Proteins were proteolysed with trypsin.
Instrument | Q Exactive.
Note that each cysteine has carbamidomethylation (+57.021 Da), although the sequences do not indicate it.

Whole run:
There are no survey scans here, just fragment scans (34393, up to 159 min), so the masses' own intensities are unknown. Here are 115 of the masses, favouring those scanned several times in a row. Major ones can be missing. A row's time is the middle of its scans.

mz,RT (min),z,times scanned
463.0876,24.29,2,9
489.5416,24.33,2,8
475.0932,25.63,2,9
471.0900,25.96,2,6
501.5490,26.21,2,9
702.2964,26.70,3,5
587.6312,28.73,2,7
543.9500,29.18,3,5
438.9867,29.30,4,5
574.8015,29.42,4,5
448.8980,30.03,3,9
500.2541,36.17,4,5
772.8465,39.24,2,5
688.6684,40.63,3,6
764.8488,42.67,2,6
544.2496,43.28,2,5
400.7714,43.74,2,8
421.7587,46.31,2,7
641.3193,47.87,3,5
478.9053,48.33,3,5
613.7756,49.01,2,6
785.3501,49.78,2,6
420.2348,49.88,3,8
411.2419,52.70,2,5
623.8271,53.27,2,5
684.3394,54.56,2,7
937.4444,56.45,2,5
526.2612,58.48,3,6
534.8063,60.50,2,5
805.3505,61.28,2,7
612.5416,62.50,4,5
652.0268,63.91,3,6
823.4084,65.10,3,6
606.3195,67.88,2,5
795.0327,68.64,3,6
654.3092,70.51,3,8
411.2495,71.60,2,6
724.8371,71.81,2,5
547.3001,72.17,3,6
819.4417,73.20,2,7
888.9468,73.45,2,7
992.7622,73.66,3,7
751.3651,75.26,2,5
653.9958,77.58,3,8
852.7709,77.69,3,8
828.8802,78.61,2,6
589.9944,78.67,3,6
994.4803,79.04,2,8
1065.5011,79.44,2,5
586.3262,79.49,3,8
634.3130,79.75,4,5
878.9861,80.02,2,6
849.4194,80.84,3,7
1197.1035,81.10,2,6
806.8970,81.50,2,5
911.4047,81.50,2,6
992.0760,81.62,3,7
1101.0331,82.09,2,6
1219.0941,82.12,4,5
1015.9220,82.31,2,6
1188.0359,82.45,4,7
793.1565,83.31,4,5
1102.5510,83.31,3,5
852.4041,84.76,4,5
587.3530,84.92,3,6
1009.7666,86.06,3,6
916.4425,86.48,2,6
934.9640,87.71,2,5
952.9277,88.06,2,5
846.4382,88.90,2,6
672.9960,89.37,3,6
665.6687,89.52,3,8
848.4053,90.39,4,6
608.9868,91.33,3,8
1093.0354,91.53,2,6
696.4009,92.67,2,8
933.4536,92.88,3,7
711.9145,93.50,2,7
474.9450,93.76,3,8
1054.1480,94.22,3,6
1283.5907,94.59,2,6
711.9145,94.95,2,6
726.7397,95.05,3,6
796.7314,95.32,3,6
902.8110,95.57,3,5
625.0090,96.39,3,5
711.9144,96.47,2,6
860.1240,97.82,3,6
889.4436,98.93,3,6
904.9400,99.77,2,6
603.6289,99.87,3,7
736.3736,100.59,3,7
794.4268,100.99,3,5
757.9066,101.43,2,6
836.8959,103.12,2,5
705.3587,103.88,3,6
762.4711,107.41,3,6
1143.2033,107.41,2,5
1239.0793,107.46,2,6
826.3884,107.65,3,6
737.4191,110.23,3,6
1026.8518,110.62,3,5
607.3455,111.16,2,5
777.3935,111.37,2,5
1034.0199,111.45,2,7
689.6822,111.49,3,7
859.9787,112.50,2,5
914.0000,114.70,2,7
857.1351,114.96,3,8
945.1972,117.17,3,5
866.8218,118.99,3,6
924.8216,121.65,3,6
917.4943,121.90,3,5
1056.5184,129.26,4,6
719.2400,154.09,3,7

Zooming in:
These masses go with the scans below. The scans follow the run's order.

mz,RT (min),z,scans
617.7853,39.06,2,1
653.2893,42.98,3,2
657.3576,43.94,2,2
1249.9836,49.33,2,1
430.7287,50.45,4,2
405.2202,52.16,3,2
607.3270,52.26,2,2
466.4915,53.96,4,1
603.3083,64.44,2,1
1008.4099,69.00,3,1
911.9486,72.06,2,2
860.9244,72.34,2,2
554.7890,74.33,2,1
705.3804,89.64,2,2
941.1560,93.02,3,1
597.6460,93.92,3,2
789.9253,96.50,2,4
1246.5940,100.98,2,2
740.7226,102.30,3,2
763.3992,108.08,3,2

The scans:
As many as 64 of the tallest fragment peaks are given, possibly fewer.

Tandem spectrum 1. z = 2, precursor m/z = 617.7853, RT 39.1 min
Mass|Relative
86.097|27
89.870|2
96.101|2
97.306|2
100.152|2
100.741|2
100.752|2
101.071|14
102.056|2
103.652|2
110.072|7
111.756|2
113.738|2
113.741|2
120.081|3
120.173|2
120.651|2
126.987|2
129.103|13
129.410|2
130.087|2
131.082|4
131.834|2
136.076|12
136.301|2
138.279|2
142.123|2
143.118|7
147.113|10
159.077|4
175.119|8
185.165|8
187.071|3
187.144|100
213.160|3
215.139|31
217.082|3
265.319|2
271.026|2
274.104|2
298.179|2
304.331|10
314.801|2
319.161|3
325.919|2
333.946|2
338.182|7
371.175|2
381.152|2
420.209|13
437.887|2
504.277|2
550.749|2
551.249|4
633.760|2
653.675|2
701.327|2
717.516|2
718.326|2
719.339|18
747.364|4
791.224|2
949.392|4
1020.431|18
Peptide call: unidentified

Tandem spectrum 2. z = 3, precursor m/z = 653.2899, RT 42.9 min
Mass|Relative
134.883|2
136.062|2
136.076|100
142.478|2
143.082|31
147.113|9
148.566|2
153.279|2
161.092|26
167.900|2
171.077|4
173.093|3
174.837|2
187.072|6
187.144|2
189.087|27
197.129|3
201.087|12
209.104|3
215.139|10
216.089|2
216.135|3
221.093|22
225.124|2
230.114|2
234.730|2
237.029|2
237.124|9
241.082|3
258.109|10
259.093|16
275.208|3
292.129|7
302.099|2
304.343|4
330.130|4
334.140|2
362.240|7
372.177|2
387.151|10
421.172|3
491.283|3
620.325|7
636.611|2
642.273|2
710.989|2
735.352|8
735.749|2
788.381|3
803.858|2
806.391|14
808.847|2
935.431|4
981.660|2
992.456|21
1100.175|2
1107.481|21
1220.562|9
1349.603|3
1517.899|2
Peptide call: STYGAEELDGEADEESKK
Estimated confidence: 99%
Peak annotations: y1 = 147.113; y2 = 275.208; y3 = 362.240; y4 = 491.283; y5 = 620.325; y6 = 735.352; y7 = 806.391; y8 = 935.431; y9 = 992.456; y10 = 1107.481; y11 = 1220.562; y12 = 1349.603; y15^2 = 803.858; b2 = 189.087; y7-H2O = 788.381; b2-H2O = 171.077; b3-H2O = 334.140; a2 = 161.092; int(AE-CO) = 173.093; int(GE) = 187.072; int(AE) = 201.087; int(SK) = 216.135; int(YG) = 221.093; int(EE-H2O) = 241.082; int(GAE) = 258.109; int(EE) = 259.093; int(YGA) = 292.129; int(DGE) = 302.099; int(AEE) = 330.130; int(EEL) = 372.177; int(GAEE) = 387.151; int(YGAE) = 421.172; Y immonium = 136.076

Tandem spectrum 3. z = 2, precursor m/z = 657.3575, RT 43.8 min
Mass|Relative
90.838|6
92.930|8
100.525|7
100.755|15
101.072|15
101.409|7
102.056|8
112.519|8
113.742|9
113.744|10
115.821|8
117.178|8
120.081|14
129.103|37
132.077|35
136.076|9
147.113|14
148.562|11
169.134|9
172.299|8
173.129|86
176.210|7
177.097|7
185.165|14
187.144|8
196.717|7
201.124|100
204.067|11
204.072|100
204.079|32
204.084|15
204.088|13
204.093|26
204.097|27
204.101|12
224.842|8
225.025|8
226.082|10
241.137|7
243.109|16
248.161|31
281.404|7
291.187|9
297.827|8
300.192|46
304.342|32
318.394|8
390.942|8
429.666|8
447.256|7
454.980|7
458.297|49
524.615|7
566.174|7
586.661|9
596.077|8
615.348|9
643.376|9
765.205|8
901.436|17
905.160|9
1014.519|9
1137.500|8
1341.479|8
Peptide call: SIVLDNGPAAQTK
Estimated confidence: 99%
Peak annotations: y1 = 147.113; y2 = 248.161; y4 = 447.256; y6 = 615.348; y9 = 901.436; y10 = 1014.519; b2 = 201.124; b3 = 300.192; y1-H2O = 129.103; a2 = 173.129; Q immonium = 101.072

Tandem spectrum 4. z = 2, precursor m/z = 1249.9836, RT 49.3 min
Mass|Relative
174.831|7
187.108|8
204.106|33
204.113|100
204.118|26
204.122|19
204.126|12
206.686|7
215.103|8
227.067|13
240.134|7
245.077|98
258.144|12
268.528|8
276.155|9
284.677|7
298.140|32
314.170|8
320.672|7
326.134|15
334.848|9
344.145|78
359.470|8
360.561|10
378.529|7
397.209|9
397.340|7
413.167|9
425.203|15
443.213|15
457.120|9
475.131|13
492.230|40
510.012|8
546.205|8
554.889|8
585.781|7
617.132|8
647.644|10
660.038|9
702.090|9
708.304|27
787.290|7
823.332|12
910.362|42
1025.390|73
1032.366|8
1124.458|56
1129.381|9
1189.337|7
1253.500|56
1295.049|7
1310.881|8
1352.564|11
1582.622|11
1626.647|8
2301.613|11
Peptide call: EDVVDDDEDDVEVDSDSESEEK
Estimated confidence: 99%
Peak annotations: y2 = 276.155; y4 = 492.230; y6 = 708.304; y7 = 823.332; y8 = 910.362; y9 = 1025.390; y10 = 1124.458; y11 = 1253.500; y12 = 1352.564; y14 = 1582.622; b2 = 245.077; b3 = 344.145; b4 = 443.213; b9 = 1032.366; y2-H2O = 258.144; b2-H2O = 227.067; b3-H2O = 326.134; b4-H2O = 425.203; b10-H2O = 1129.381; int(DV-CO) = 187.108; int(DV) = 215.103; int(DVV) = 314.170; int(DDDE) = 475.131

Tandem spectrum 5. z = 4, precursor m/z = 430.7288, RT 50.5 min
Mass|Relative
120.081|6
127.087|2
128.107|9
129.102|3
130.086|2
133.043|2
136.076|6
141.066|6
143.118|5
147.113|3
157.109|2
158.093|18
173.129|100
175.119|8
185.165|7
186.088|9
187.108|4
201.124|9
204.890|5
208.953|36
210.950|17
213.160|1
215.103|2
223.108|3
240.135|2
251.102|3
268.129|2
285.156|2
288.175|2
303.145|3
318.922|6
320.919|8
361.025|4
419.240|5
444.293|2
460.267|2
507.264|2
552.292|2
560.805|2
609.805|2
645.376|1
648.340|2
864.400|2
Peptide call: SINAVDYRPERPFR
Estimated confidence: 90%
Peak annotations: y1 = 175.119; y3 = 419.240; y4^2 = 288.175; y8^2 = 560.805; y12^3 = 507.264; b2 = 201.124; y1-H2O = 157.109; y1-NH3 = 158.093; y8-NH3^2 = 552.292; y9-NH3^2 = 609.805; a2 = 173.129; int(NA) = 186.088; int(VD-CO) = 187.108; int(VD) = 215.103; int(NAV) = 285.156; F immonium = 120.081; Y immonium = 136.076

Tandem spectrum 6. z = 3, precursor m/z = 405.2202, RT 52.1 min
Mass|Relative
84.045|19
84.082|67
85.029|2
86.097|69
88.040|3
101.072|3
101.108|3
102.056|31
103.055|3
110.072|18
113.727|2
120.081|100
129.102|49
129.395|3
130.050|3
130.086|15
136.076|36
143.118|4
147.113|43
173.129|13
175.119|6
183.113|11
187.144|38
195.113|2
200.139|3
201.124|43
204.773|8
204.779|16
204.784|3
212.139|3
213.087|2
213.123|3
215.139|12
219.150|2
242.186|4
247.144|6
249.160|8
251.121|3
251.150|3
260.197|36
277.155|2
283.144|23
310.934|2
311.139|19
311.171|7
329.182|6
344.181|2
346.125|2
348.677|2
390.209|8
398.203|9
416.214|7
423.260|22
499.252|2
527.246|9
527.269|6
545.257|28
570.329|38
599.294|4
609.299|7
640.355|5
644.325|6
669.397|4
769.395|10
Peptide call: KAESEVFYLK
Estimated confidence: 99%
Peak annotations: y1 = 147.113; y2 = 260.197; y3 = 423.260; y4 = 570.329; y5 = 669.397; b2 = 200.139; b3 = 329.182; b4 = 416.214; b5 = 545.257; b6 = 644.325; y1-H2O = 129.102; y1-NH3 = 130.086; y2-H2O = 242.186; y4-NH3^2 = 277.155; y8-NH3^2 = 499.252; b2-NH3 = 183.113; b3-H2O = 311.171; b4-H2O = 398.203; b5-H2O = 527.246; a1 = 101.108; int(VF-CO) = 219.150; int(VF) = 247.144; int(FY-CO) = 283.144; int(FY) = 311.139; int(ESE) = 346.125; E-H2O immonium = 84.045; K-NH3 immonium = 84.082; L/I immonium = 86.097; E immonium = 102.056; F immonium = 120.081; Y immonium = 136.076

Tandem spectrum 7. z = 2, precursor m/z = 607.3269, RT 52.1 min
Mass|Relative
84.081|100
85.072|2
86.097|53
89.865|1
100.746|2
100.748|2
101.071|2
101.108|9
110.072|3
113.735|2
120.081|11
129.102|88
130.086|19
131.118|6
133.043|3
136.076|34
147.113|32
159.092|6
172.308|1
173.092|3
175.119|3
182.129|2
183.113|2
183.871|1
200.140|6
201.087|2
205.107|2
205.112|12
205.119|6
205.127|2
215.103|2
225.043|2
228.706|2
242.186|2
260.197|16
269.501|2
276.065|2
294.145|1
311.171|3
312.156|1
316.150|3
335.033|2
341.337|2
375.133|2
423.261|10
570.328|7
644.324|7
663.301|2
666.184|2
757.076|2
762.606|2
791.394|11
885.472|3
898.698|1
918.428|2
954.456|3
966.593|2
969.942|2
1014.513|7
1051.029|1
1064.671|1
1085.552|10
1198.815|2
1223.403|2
Same neutral mass as scan 6, at another charge and at about the same time. The peaks in common include that scan's b2, b6, y1, y2, y3 and y4.
Peptide call: KAESEVFYLK
Estimated confidence: 99%
Peak annotations: y1 = 147.113; y2 = 260.197; y3 = 423.261; y4 = 570.328; y7 = 885.472; y8 = 1014.513; y9 = 1085.552; b2 = 200.140; b6 = 644.324; b7 = 791.394; b8 = 954.456; y1-H2O = 129.102; y1-NH3 = 130.086; y2-H2O = 242.186; b2-H2O = 182.129; b2-NH3 = 183.113; b3-H2O = 311.171; b3-NH3 = 312.156; a1 = 101.108; int(AE-CO) = 173.092; int(AE) = 201.087; int(SEV) = 316.150; K-NH3 immonium = 84.081; L/I immonium = 86.097; F immonium = 120.081; Y immonium = 136.076

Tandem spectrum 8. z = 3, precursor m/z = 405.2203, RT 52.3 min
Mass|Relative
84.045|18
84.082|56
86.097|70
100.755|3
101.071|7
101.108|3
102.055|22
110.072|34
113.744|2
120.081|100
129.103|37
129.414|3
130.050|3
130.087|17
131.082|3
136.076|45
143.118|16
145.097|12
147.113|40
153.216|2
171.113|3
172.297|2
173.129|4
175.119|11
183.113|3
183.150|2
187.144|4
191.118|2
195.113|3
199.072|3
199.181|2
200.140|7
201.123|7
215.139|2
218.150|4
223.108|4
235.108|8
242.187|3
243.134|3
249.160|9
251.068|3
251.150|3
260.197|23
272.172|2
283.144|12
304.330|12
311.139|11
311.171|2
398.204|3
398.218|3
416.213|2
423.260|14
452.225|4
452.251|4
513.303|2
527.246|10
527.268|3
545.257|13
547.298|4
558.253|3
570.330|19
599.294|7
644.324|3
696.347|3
The same neutral mass as scan 7, in a different charge state and at about the same time. Shared peaks include scan 7's b2, b6, y1, y2, y3 and y4.
Peptide call: KAESEVFYLK
Estimated confidence: 99%
Peak annotations: y1 = 147.113; y2 = 260.197; y3 = 423.260; y4 = 570.330; b2 = 200.140; b4 = 416.213; b5 = 545.257; b6 = 644.324; y1-H2O = 129.103; y1-NH3 = 130.087; y2-H2O = 242.187; b2-NH3 = 183.113; b3-H2O = 311.171; b4-H2O = 398.204; b5-H2O = 527.246; a1 = 101.108; int(FY-CO) = 283.144; int(FY) = 311.139; E-H2O immonium = 84.045; K-NH3 immonium = 84.082; L/I immonium = 86.097; E immonium = 102.055; F immonium = 120.081; Y immonium = 136.076

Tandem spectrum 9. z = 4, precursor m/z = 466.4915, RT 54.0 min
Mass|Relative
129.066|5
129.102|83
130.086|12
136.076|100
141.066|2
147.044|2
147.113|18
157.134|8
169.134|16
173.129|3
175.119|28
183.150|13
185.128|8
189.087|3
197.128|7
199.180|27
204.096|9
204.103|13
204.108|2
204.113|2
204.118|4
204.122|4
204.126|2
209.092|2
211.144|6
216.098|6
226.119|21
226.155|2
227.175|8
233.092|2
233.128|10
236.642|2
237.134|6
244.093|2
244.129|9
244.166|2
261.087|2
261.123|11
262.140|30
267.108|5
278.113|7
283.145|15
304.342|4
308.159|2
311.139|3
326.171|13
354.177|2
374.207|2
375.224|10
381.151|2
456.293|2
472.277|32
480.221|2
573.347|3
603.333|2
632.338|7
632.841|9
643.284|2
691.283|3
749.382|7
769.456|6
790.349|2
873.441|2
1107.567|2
Peptide call: FYNEHVKPVYNPLDK
Estimated confidence: 99%
Peak annotations: y1 = 147.113; y2 = 262.140; y3 = 375.224; y4 = 472.277; y4^2 = 236.642; y6 = 749.382; b2 = 311.139; b5 = 691.283; b6 = 790.349; y1-H2O = 129.102; y1-NH3 = 130.086; y2-H2O = 244.129; a2 = 283.145; int(PLD) = 326.171; int(NEH) = 381.151; int(NEHV) = 480.221; Y immonium = 136.076

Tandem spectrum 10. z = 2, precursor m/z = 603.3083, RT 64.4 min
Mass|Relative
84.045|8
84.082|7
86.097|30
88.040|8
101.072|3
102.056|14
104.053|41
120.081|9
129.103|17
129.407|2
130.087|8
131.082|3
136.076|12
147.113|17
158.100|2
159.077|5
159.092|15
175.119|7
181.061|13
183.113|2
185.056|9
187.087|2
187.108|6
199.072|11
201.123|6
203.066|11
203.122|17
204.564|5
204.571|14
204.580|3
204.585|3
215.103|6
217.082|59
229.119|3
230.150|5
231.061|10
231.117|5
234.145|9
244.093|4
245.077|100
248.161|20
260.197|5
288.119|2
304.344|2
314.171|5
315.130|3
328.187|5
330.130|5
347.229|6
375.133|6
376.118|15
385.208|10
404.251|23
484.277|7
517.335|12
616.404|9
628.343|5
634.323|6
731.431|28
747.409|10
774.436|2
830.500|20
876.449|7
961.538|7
Peptide call: DEMVDVIGVTK
Estimated confidence: 99%
Peak annotations: y1 = 147.113; y2 = 248.161; y3 = 347.229; y4 = 404.251; y5 = 517.335; y6 = 616.404; y7 = 731.431; y8 = 830.500; y9 = 961.538; b2 = 245.077; b3 = 376.118; y1-H2O = 129.103; y1-NH3 = 130.087; y2-H2O = 230.150; a1 = 88.040; a2 = 217.082; int(VT-H2O) = 183.113; int(VD-CO) = 187.108; int(VT) = 201.123; int(MV-CO) = 203.122; int(VD) = 215.103; int(MV) = 231.117; int(VDV) = 314.171; int(DVI) = 328.187; int(DVIG) = 385.208; E-H2O immonium = 84.045; K-NH3 immonium = 84.082; L/I immonium = 86.097; E immonium = 102.056; M immonium = 104.053

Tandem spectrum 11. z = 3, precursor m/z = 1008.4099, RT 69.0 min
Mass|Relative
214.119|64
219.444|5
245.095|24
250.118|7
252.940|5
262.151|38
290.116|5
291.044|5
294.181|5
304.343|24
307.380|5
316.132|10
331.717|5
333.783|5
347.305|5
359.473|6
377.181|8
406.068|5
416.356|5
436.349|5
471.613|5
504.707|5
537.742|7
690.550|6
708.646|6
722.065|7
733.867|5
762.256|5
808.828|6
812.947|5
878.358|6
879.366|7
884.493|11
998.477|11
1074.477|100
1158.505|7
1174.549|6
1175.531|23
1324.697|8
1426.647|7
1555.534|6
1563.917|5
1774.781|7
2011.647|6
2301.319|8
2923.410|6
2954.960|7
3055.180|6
Peptide call: VNYPCATCGDSDEMSYVPVGCFHDSR
Estimated confidence: 60%
Peak annotations: y2 = 262.151; y7 = 878.358; y9 = 1074.477; y9^2 = 537.742; b2 = 214.119; b3 = 377.181

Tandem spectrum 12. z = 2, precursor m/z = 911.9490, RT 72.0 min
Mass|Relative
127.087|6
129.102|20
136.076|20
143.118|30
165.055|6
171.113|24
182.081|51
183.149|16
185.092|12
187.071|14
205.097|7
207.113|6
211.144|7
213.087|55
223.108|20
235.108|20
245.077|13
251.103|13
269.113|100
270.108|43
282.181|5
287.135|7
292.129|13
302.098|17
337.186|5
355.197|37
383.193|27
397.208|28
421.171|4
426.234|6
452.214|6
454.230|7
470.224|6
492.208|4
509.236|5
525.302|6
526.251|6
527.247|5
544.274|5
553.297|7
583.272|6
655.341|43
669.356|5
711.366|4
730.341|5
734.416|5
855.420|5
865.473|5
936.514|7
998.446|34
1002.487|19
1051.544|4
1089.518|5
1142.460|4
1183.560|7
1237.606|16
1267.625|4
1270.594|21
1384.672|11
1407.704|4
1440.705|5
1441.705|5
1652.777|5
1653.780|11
Peptide call: unknown

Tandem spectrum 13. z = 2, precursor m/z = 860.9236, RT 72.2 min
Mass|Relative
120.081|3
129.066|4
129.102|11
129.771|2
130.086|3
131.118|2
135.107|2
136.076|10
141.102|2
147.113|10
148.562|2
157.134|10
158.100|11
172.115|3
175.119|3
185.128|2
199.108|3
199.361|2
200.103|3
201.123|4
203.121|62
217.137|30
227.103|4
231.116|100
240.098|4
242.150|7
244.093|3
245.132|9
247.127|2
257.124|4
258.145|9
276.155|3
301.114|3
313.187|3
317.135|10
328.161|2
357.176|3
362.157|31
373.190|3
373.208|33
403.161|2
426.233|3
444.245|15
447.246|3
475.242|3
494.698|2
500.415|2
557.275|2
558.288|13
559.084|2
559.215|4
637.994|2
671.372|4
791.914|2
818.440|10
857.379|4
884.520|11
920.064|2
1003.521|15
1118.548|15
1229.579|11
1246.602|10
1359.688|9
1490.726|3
Peptide call: MVMIQDGQFLNAPEK
Estimated confidence: 99%
Peak annotations: y1 = 147.113; y2 = 276.155; y3 = 373.208; y4 = 444.245; y5 = 558.288; y6 = 671.372; y7 = 818.440; y9 = 1003.521; y10 = 1118.548; y11 = 1246.602; y12 = 1359.688; y13 = 1490.726; b2 = 231.116; b3 = 362.157; b4 = 475.242; y1-H2O = 129.102; y1-NH3 = 130.086; y2-H2O = 258.145; y4-H2O = 426.233; y11-NH3 = 1229.579; a2 = 203.121; a4 = 447.246; int(PE-CO) = 199.108; int(MI-CO) = 217.137; int(PE) = 227.103; int(IQ) = 242.150; int(QD) = 244.093; int(MI) = 245.132; int(QDG) = 301.114; int(IQD) = 357.176; int(MIQ) = 373.190; F immonium = 120.081

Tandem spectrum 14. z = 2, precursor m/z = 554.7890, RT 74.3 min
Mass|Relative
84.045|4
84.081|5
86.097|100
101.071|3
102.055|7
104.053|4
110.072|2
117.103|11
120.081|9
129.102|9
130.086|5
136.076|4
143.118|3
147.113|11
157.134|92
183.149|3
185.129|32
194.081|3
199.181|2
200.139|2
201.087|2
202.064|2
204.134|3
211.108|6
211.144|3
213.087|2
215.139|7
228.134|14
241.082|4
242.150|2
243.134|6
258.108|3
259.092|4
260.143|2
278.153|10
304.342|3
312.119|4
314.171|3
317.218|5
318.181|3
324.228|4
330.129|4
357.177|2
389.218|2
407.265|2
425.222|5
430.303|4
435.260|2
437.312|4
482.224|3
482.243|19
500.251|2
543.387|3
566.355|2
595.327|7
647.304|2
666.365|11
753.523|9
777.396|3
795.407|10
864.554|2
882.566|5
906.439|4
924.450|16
Peptide call: ALEEALGFMK
Estimated confidence: 99%
Peak annotations: y1 = 147.113; y2 = 278.153; y3 = 425.222; y4 = 482.243; y5 = 595.327; y6 = 666.365; y7 = 795.407; y8 = 924.450; b2 = 185.129; b3 = 314.171; y1-H2O = 129.102; y1-NH3 = 130.086; y2-H2O = 260.143; y7-H2O = 777.396; y8-H2O = 906.439; a2 = 157.134; int(EA) = 201.087; int(LE-CO) = 215.139; int(EE-H2O) = 241.082; int(ALG) = 242.150; int(LE) = 243.134; int(EE) = 259.092; int(EEA-H2O) = 312.119; int(LGF) = 318.181; int(EEA) = 330.129; int(ALGF) = 389.218; E-H2O immonium = 84.045; K-NH3 immonium = 84.081; L/I immonium = 86.097; E immonium = 102.055; M immonium = 104.053; F immonium = 120.081
Likely co-fragmented peptide: VQEPILLLGK (2+, m/z 555.35): y2 = 204.134; b2 = 228.134; y3 = 317.218; b3 = 357.177; y4 = 430.303; y5 = 543.387; y7 = 753.523; y8 = 882.566

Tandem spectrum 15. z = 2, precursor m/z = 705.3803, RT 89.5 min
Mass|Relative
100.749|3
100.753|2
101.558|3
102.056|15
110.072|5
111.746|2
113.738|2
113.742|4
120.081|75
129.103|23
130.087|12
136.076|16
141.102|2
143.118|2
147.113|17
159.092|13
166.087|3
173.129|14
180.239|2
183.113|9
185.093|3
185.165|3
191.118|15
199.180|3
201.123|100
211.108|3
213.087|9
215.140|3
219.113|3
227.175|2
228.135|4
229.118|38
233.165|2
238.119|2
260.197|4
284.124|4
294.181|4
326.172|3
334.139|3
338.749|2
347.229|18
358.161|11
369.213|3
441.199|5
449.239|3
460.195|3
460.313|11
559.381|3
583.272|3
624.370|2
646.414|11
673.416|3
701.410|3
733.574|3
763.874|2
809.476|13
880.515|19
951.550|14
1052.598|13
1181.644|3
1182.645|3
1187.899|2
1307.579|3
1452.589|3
Peptide call: DLETAAYSVISLK
Estimated confidence: 99%
Peak annotations: y1 = 147.113; y2 = 260.197; y3 = 347.229; y4 = 460.313; y5 = 559.381; y6 = 646.414; y7 = 809.476; y8 = 880.515; y9 = 951.550; y10 = 1052.598; y11 = 1181.644; b2 = 229.118; b3 = 358.161; y1-H2O = 129.103; y1-NH3 = 130.087; b2-H2O = 211.108; b4-H2O = 441.199; b6-H2O = 583.272; a2 = 201.123; E immonium = 102.056; Y immonium = 136.076; y11 13C = 1182.645

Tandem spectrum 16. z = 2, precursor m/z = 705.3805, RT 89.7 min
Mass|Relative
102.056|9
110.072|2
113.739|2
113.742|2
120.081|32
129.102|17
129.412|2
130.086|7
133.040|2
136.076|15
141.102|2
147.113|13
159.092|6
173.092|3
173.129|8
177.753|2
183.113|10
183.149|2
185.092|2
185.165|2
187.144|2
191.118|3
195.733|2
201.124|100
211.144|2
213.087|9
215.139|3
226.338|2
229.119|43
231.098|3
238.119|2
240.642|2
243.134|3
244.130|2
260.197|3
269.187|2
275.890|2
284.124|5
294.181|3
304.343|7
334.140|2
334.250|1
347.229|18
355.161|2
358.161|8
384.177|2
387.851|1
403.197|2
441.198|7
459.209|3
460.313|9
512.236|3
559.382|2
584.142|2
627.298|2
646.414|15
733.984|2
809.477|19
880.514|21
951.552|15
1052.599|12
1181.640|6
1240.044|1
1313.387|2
Same precursor as scan 15 and at about the same time. Recurring here: scan 15's y4, y5, y6, y7, y8, y9, y10 and y11.
Peptide call: DLETAAYSVISLK
Estimated confidence: 99%
Peak annotations: y1 = 147.113; y2 = 260.197; y3 = 347.229; y4 = 460.313; y5 = 559.382; y6 = 646.414; y7 = 809.477; y8 = 880.514; y9 = 951.552; y10 = 1052.599; y11 = 1181.640; b2 = 229.119; b3 = 358.161; b4 = 459.209; y1-H2O = 129.102; y1-NH3 = 130.086; b4-H2O = 441.198; b5-H2O = 512.236; a2 = 201.124; int(TA) = 173.092; int(ET-H2O) = 213.087; int(LE-CO) = 215.139; int(ET) = 231.098; int(LE) = 243.134; int(TAA) = 244.130; E immonium = 102.056; Y immonium = 136.076

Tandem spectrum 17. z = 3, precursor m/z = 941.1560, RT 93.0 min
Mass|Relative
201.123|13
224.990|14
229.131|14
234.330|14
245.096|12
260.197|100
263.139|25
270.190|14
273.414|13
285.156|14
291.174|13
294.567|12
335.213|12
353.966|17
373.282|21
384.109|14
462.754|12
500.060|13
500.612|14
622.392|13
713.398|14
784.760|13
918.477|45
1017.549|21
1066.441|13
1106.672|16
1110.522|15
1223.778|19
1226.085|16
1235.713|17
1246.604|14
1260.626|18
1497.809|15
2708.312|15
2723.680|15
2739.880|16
Peptide call: not identified

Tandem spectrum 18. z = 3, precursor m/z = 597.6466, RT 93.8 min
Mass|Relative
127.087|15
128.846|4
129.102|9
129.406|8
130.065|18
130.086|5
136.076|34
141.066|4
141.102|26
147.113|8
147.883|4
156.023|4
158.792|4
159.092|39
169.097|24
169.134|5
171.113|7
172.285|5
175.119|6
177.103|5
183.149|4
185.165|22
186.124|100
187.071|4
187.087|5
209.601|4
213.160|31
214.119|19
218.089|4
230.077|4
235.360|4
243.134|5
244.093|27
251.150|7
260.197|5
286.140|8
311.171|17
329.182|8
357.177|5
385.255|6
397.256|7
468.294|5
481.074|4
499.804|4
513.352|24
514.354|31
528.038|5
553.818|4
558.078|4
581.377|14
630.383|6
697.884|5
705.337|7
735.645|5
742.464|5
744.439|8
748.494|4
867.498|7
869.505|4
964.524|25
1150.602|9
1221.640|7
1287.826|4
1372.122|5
Peptide call: NVADGLAWGYYLAHLK
Estimated confidence: 99%
Peak annotations: y1 = 147.113; y2 = 260.197; y3 = 397.256; y4 = 468.294; y5 = 581.377; y6 = 744.439; y8 = 964.524; y9 = 1150.602; y10 = 1221.640; b2 = 214.119; y1-H2O = 129.102; y1-NH3 = 130.086; a2 = 186.124; int(ADG) = 244.093; int(VAD) = 286.140; int(ADGL) = 357.177; Y immonium = 136.076; W immonium = 159.092

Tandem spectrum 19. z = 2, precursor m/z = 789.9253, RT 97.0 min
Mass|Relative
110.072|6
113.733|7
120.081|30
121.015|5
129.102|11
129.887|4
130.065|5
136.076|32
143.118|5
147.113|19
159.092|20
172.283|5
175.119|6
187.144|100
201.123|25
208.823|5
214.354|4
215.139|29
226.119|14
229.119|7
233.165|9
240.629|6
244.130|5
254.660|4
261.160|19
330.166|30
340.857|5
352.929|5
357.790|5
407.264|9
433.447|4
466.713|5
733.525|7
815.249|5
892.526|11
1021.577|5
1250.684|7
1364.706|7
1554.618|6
Peptide call: unidentified

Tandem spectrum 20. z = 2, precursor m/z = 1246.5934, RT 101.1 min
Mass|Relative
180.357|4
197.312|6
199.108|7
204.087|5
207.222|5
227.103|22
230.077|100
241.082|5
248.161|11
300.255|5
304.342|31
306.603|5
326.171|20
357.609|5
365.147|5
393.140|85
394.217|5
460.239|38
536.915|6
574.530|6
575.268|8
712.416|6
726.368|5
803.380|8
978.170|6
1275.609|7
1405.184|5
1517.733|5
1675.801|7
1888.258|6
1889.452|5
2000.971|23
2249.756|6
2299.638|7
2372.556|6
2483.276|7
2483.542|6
Peptide call: DNYVPEVSAIELDMIEVDPDTK
Estimated confidence: 90%
Peak annotations: y2 = 248.161; y4 = 460.239; y5 = 575.268; y7 = 803.380; y11 = 1275.609; y13 = 1517.733; y15 = 1675.801; y18 = 2000.971; b2 = 230.077; b3 = 393.140; a3 = 365.147; int(PE-CO) = 199.108; int(PE) = 227.103; int(VPE) = 326.171

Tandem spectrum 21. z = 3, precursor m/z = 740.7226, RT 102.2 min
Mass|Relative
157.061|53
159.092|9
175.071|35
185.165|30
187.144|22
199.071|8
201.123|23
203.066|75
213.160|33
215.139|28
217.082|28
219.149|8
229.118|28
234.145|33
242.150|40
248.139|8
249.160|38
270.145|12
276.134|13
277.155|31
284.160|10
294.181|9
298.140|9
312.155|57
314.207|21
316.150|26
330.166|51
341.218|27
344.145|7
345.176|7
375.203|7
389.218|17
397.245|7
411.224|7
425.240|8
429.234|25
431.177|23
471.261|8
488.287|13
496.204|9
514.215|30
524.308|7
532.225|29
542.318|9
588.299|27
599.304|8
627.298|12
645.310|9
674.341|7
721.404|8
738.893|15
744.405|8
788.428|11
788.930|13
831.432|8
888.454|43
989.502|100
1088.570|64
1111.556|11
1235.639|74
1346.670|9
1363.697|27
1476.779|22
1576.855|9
Peptide call: SDIDTIVLQFVTGSRPQESK
Estimated confidence: 99%
Peak annotations: y2 = 234.145; y5 = 588.299; y6 = 744.405; y7 = 831.432; y8 = 888.454; y9 = 989.502; y10 = 1088.570; y11 = 1235.639; y12 = 1363.697; y13^2 = 738.893; y14^2 = 788.428; b2 = 203.066; b3 = 316.150; b4 = 431.177; b5 = 532.225; b6 = 645.310; y3-H2O = 345.176; y12-NH3 = 1346.670; b3-H2O = 298.140; b5-H2O = 514.215; b6-H2O = 627.298; a2 = 175.071; int(IV-CO) = 185.165; int(TI-CO) = 187.144; int(DT-H2O) = 199.071; int(VT) = 201.123; int(IV) = 213.160; int(TI) = 215.139; int(DT) = 217.082; int(DI) = 229.118; int(LQ) = 242.150; int(QF-CO) = 248.139; int(QF) = 276.134; int(IDT-H2O) = 312.155; int(TIV) = 314.207; int(IDT) = 330.166; int(VLQ) = 341.218; int(DID) = 344.145; int(QFV) = 375.203; int(LQF) = 389.218; int(DTIV) = 429.234; int(VLQF) = 488.287; y14^2 13C = 788.930

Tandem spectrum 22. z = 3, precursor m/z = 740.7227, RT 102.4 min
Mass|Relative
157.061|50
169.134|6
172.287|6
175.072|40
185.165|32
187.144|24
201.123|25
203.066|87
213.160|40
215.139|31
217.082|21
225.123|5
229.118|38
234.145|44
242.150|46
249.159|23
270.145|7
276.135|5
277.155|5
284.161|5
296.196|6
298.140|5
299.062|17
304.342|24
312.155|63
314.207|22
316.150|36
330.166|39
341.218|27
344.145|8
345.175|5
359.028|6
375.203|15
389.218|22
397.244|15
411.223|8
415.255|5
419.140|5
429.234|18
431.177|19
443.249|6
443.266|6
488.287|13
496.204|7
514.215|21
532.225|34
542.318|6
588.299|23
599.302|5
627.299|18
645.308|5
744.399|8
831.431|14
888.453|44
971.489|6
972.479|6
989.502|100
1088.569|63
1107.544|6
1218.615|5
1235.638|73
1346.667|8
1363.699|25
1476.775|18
Same precursor as scan 21 and at about the same time. Shared peaks include scan 21's y5, y6, y7, y8, y9, y10, y11 and y12.
Peptide call: SDIDTIVLQFVTGSRPQESK
Estimated confidence: 99%
Peak annotations: y2 = 234.145; y5 = 588.299; y6 = 744.399; y7 = 831.431; y8 = 888.453; y9 = 989.502; y10 = 1088.569; y11 = 1235.638; y12 = 1363.699; b2 = 203.066; b3 = 316.150; b4 = 431.177; b5 = 532.225; b6 = 645.308; y3-H2O = 345.175; y9-H2O = 971.489; y9-NH3 = 972.479; y11-NH3 = 1218.615; y12-NH3 = 1346.667; b3-H2O = 298.140; b5-H2O = 514.215; b6-H2O = 627.299; a2 = 175.072; int(IV-CO) = 185.165; int(TI-CO) = 187.144; int(VT) = 201.123; int(IV) = 213.160; int(TI) = 215.139; int(DT) = 217.082; int(DI) = 229.118; int(LQ) = 242.150; int(QF) = 276.135; int(TIV-H2O) = 296.196; int(IDT-H2O) = 312.155; int(TIV) = 314.207; int(IDT) = 330.166; int(VLQ) = 341.218; int(DID) = 344.145; int(QFV) = 375.203; int(LQF) = 389.218; int(DTIV) = 429.234; int(IDTI) = 443.249; int(VLQF) = 488.287

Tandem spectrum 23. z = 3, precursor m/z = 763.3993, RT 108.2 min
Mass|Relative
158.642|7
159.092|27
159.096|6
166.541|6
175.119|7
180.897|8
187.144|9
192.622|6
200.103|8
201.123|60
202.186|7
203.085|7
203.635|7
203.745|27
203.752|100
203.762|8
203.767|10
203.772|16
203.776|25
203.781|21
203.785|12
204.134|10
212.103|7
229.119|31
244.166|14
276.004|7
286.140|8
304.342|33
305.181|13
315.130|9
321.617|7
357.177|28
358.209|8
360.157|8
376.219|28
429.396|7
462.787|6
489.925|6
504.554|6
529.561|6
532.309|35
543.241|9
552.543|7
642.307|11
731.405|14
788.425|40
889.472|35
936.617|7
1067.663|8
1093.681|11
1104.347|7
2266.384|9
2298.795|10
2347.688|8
Peptide call: DLQADVILDMATLTGAQGVATGK
Estimated confidence: 99%
Peak annotations: y2 = 204.134; y3 = 305.181; y4 = 376.219; y6 = 532.309; y8 = 731.405; y9 = 788.425; y10 = 889.472; b2 = 229.119; b3 = 357.177; b5 = 543.241; b6 = 642.307; y4-H2O = 358.209; a2 = 201.123; int(ADV) = 286.140; int(QAD) = 315.130; int(LDM) = 360.157

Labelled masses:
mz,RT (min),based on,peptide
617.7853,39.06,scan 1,not assigned
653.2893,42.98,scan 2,STYGAEELDGEADEESKK
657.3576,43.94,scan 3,SIVLDNGPAAQTK
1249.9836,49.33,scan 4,EDVVDDDEDDVEVDSDSESEEK
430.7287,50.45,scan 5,SINAVDYRPERPFR
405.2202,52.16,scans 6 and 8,KAESEVFYLK
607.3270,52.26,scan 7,KAESEVFYLK
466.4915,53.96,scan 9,FYNEHVKPVYNPLDK
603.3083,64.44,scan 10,DEMVDVIGVTK
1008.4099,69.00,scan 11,VNYPCATCGDSDEMSYVPVGCFHDSR (uncertain)
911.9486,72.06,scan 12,not assigned
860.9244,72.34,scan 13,MVMIQDGQFLNAPEK
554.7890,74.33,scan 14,ALEEALGFMK
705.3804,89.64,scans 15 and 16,DLETAAYSVISLK
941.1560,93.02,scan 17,not assigned
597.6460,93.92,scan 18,NVADGLAWGYYLAHLK
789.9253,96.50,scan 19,not assigned
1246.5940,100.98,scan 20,DNYVPEVSAIELDMIEVDPDTK
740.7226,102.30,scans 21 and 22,SDIDTIVLQFVTGSRPQESK
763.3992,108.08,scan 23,DLQADVILDMATLTGAQGVATGK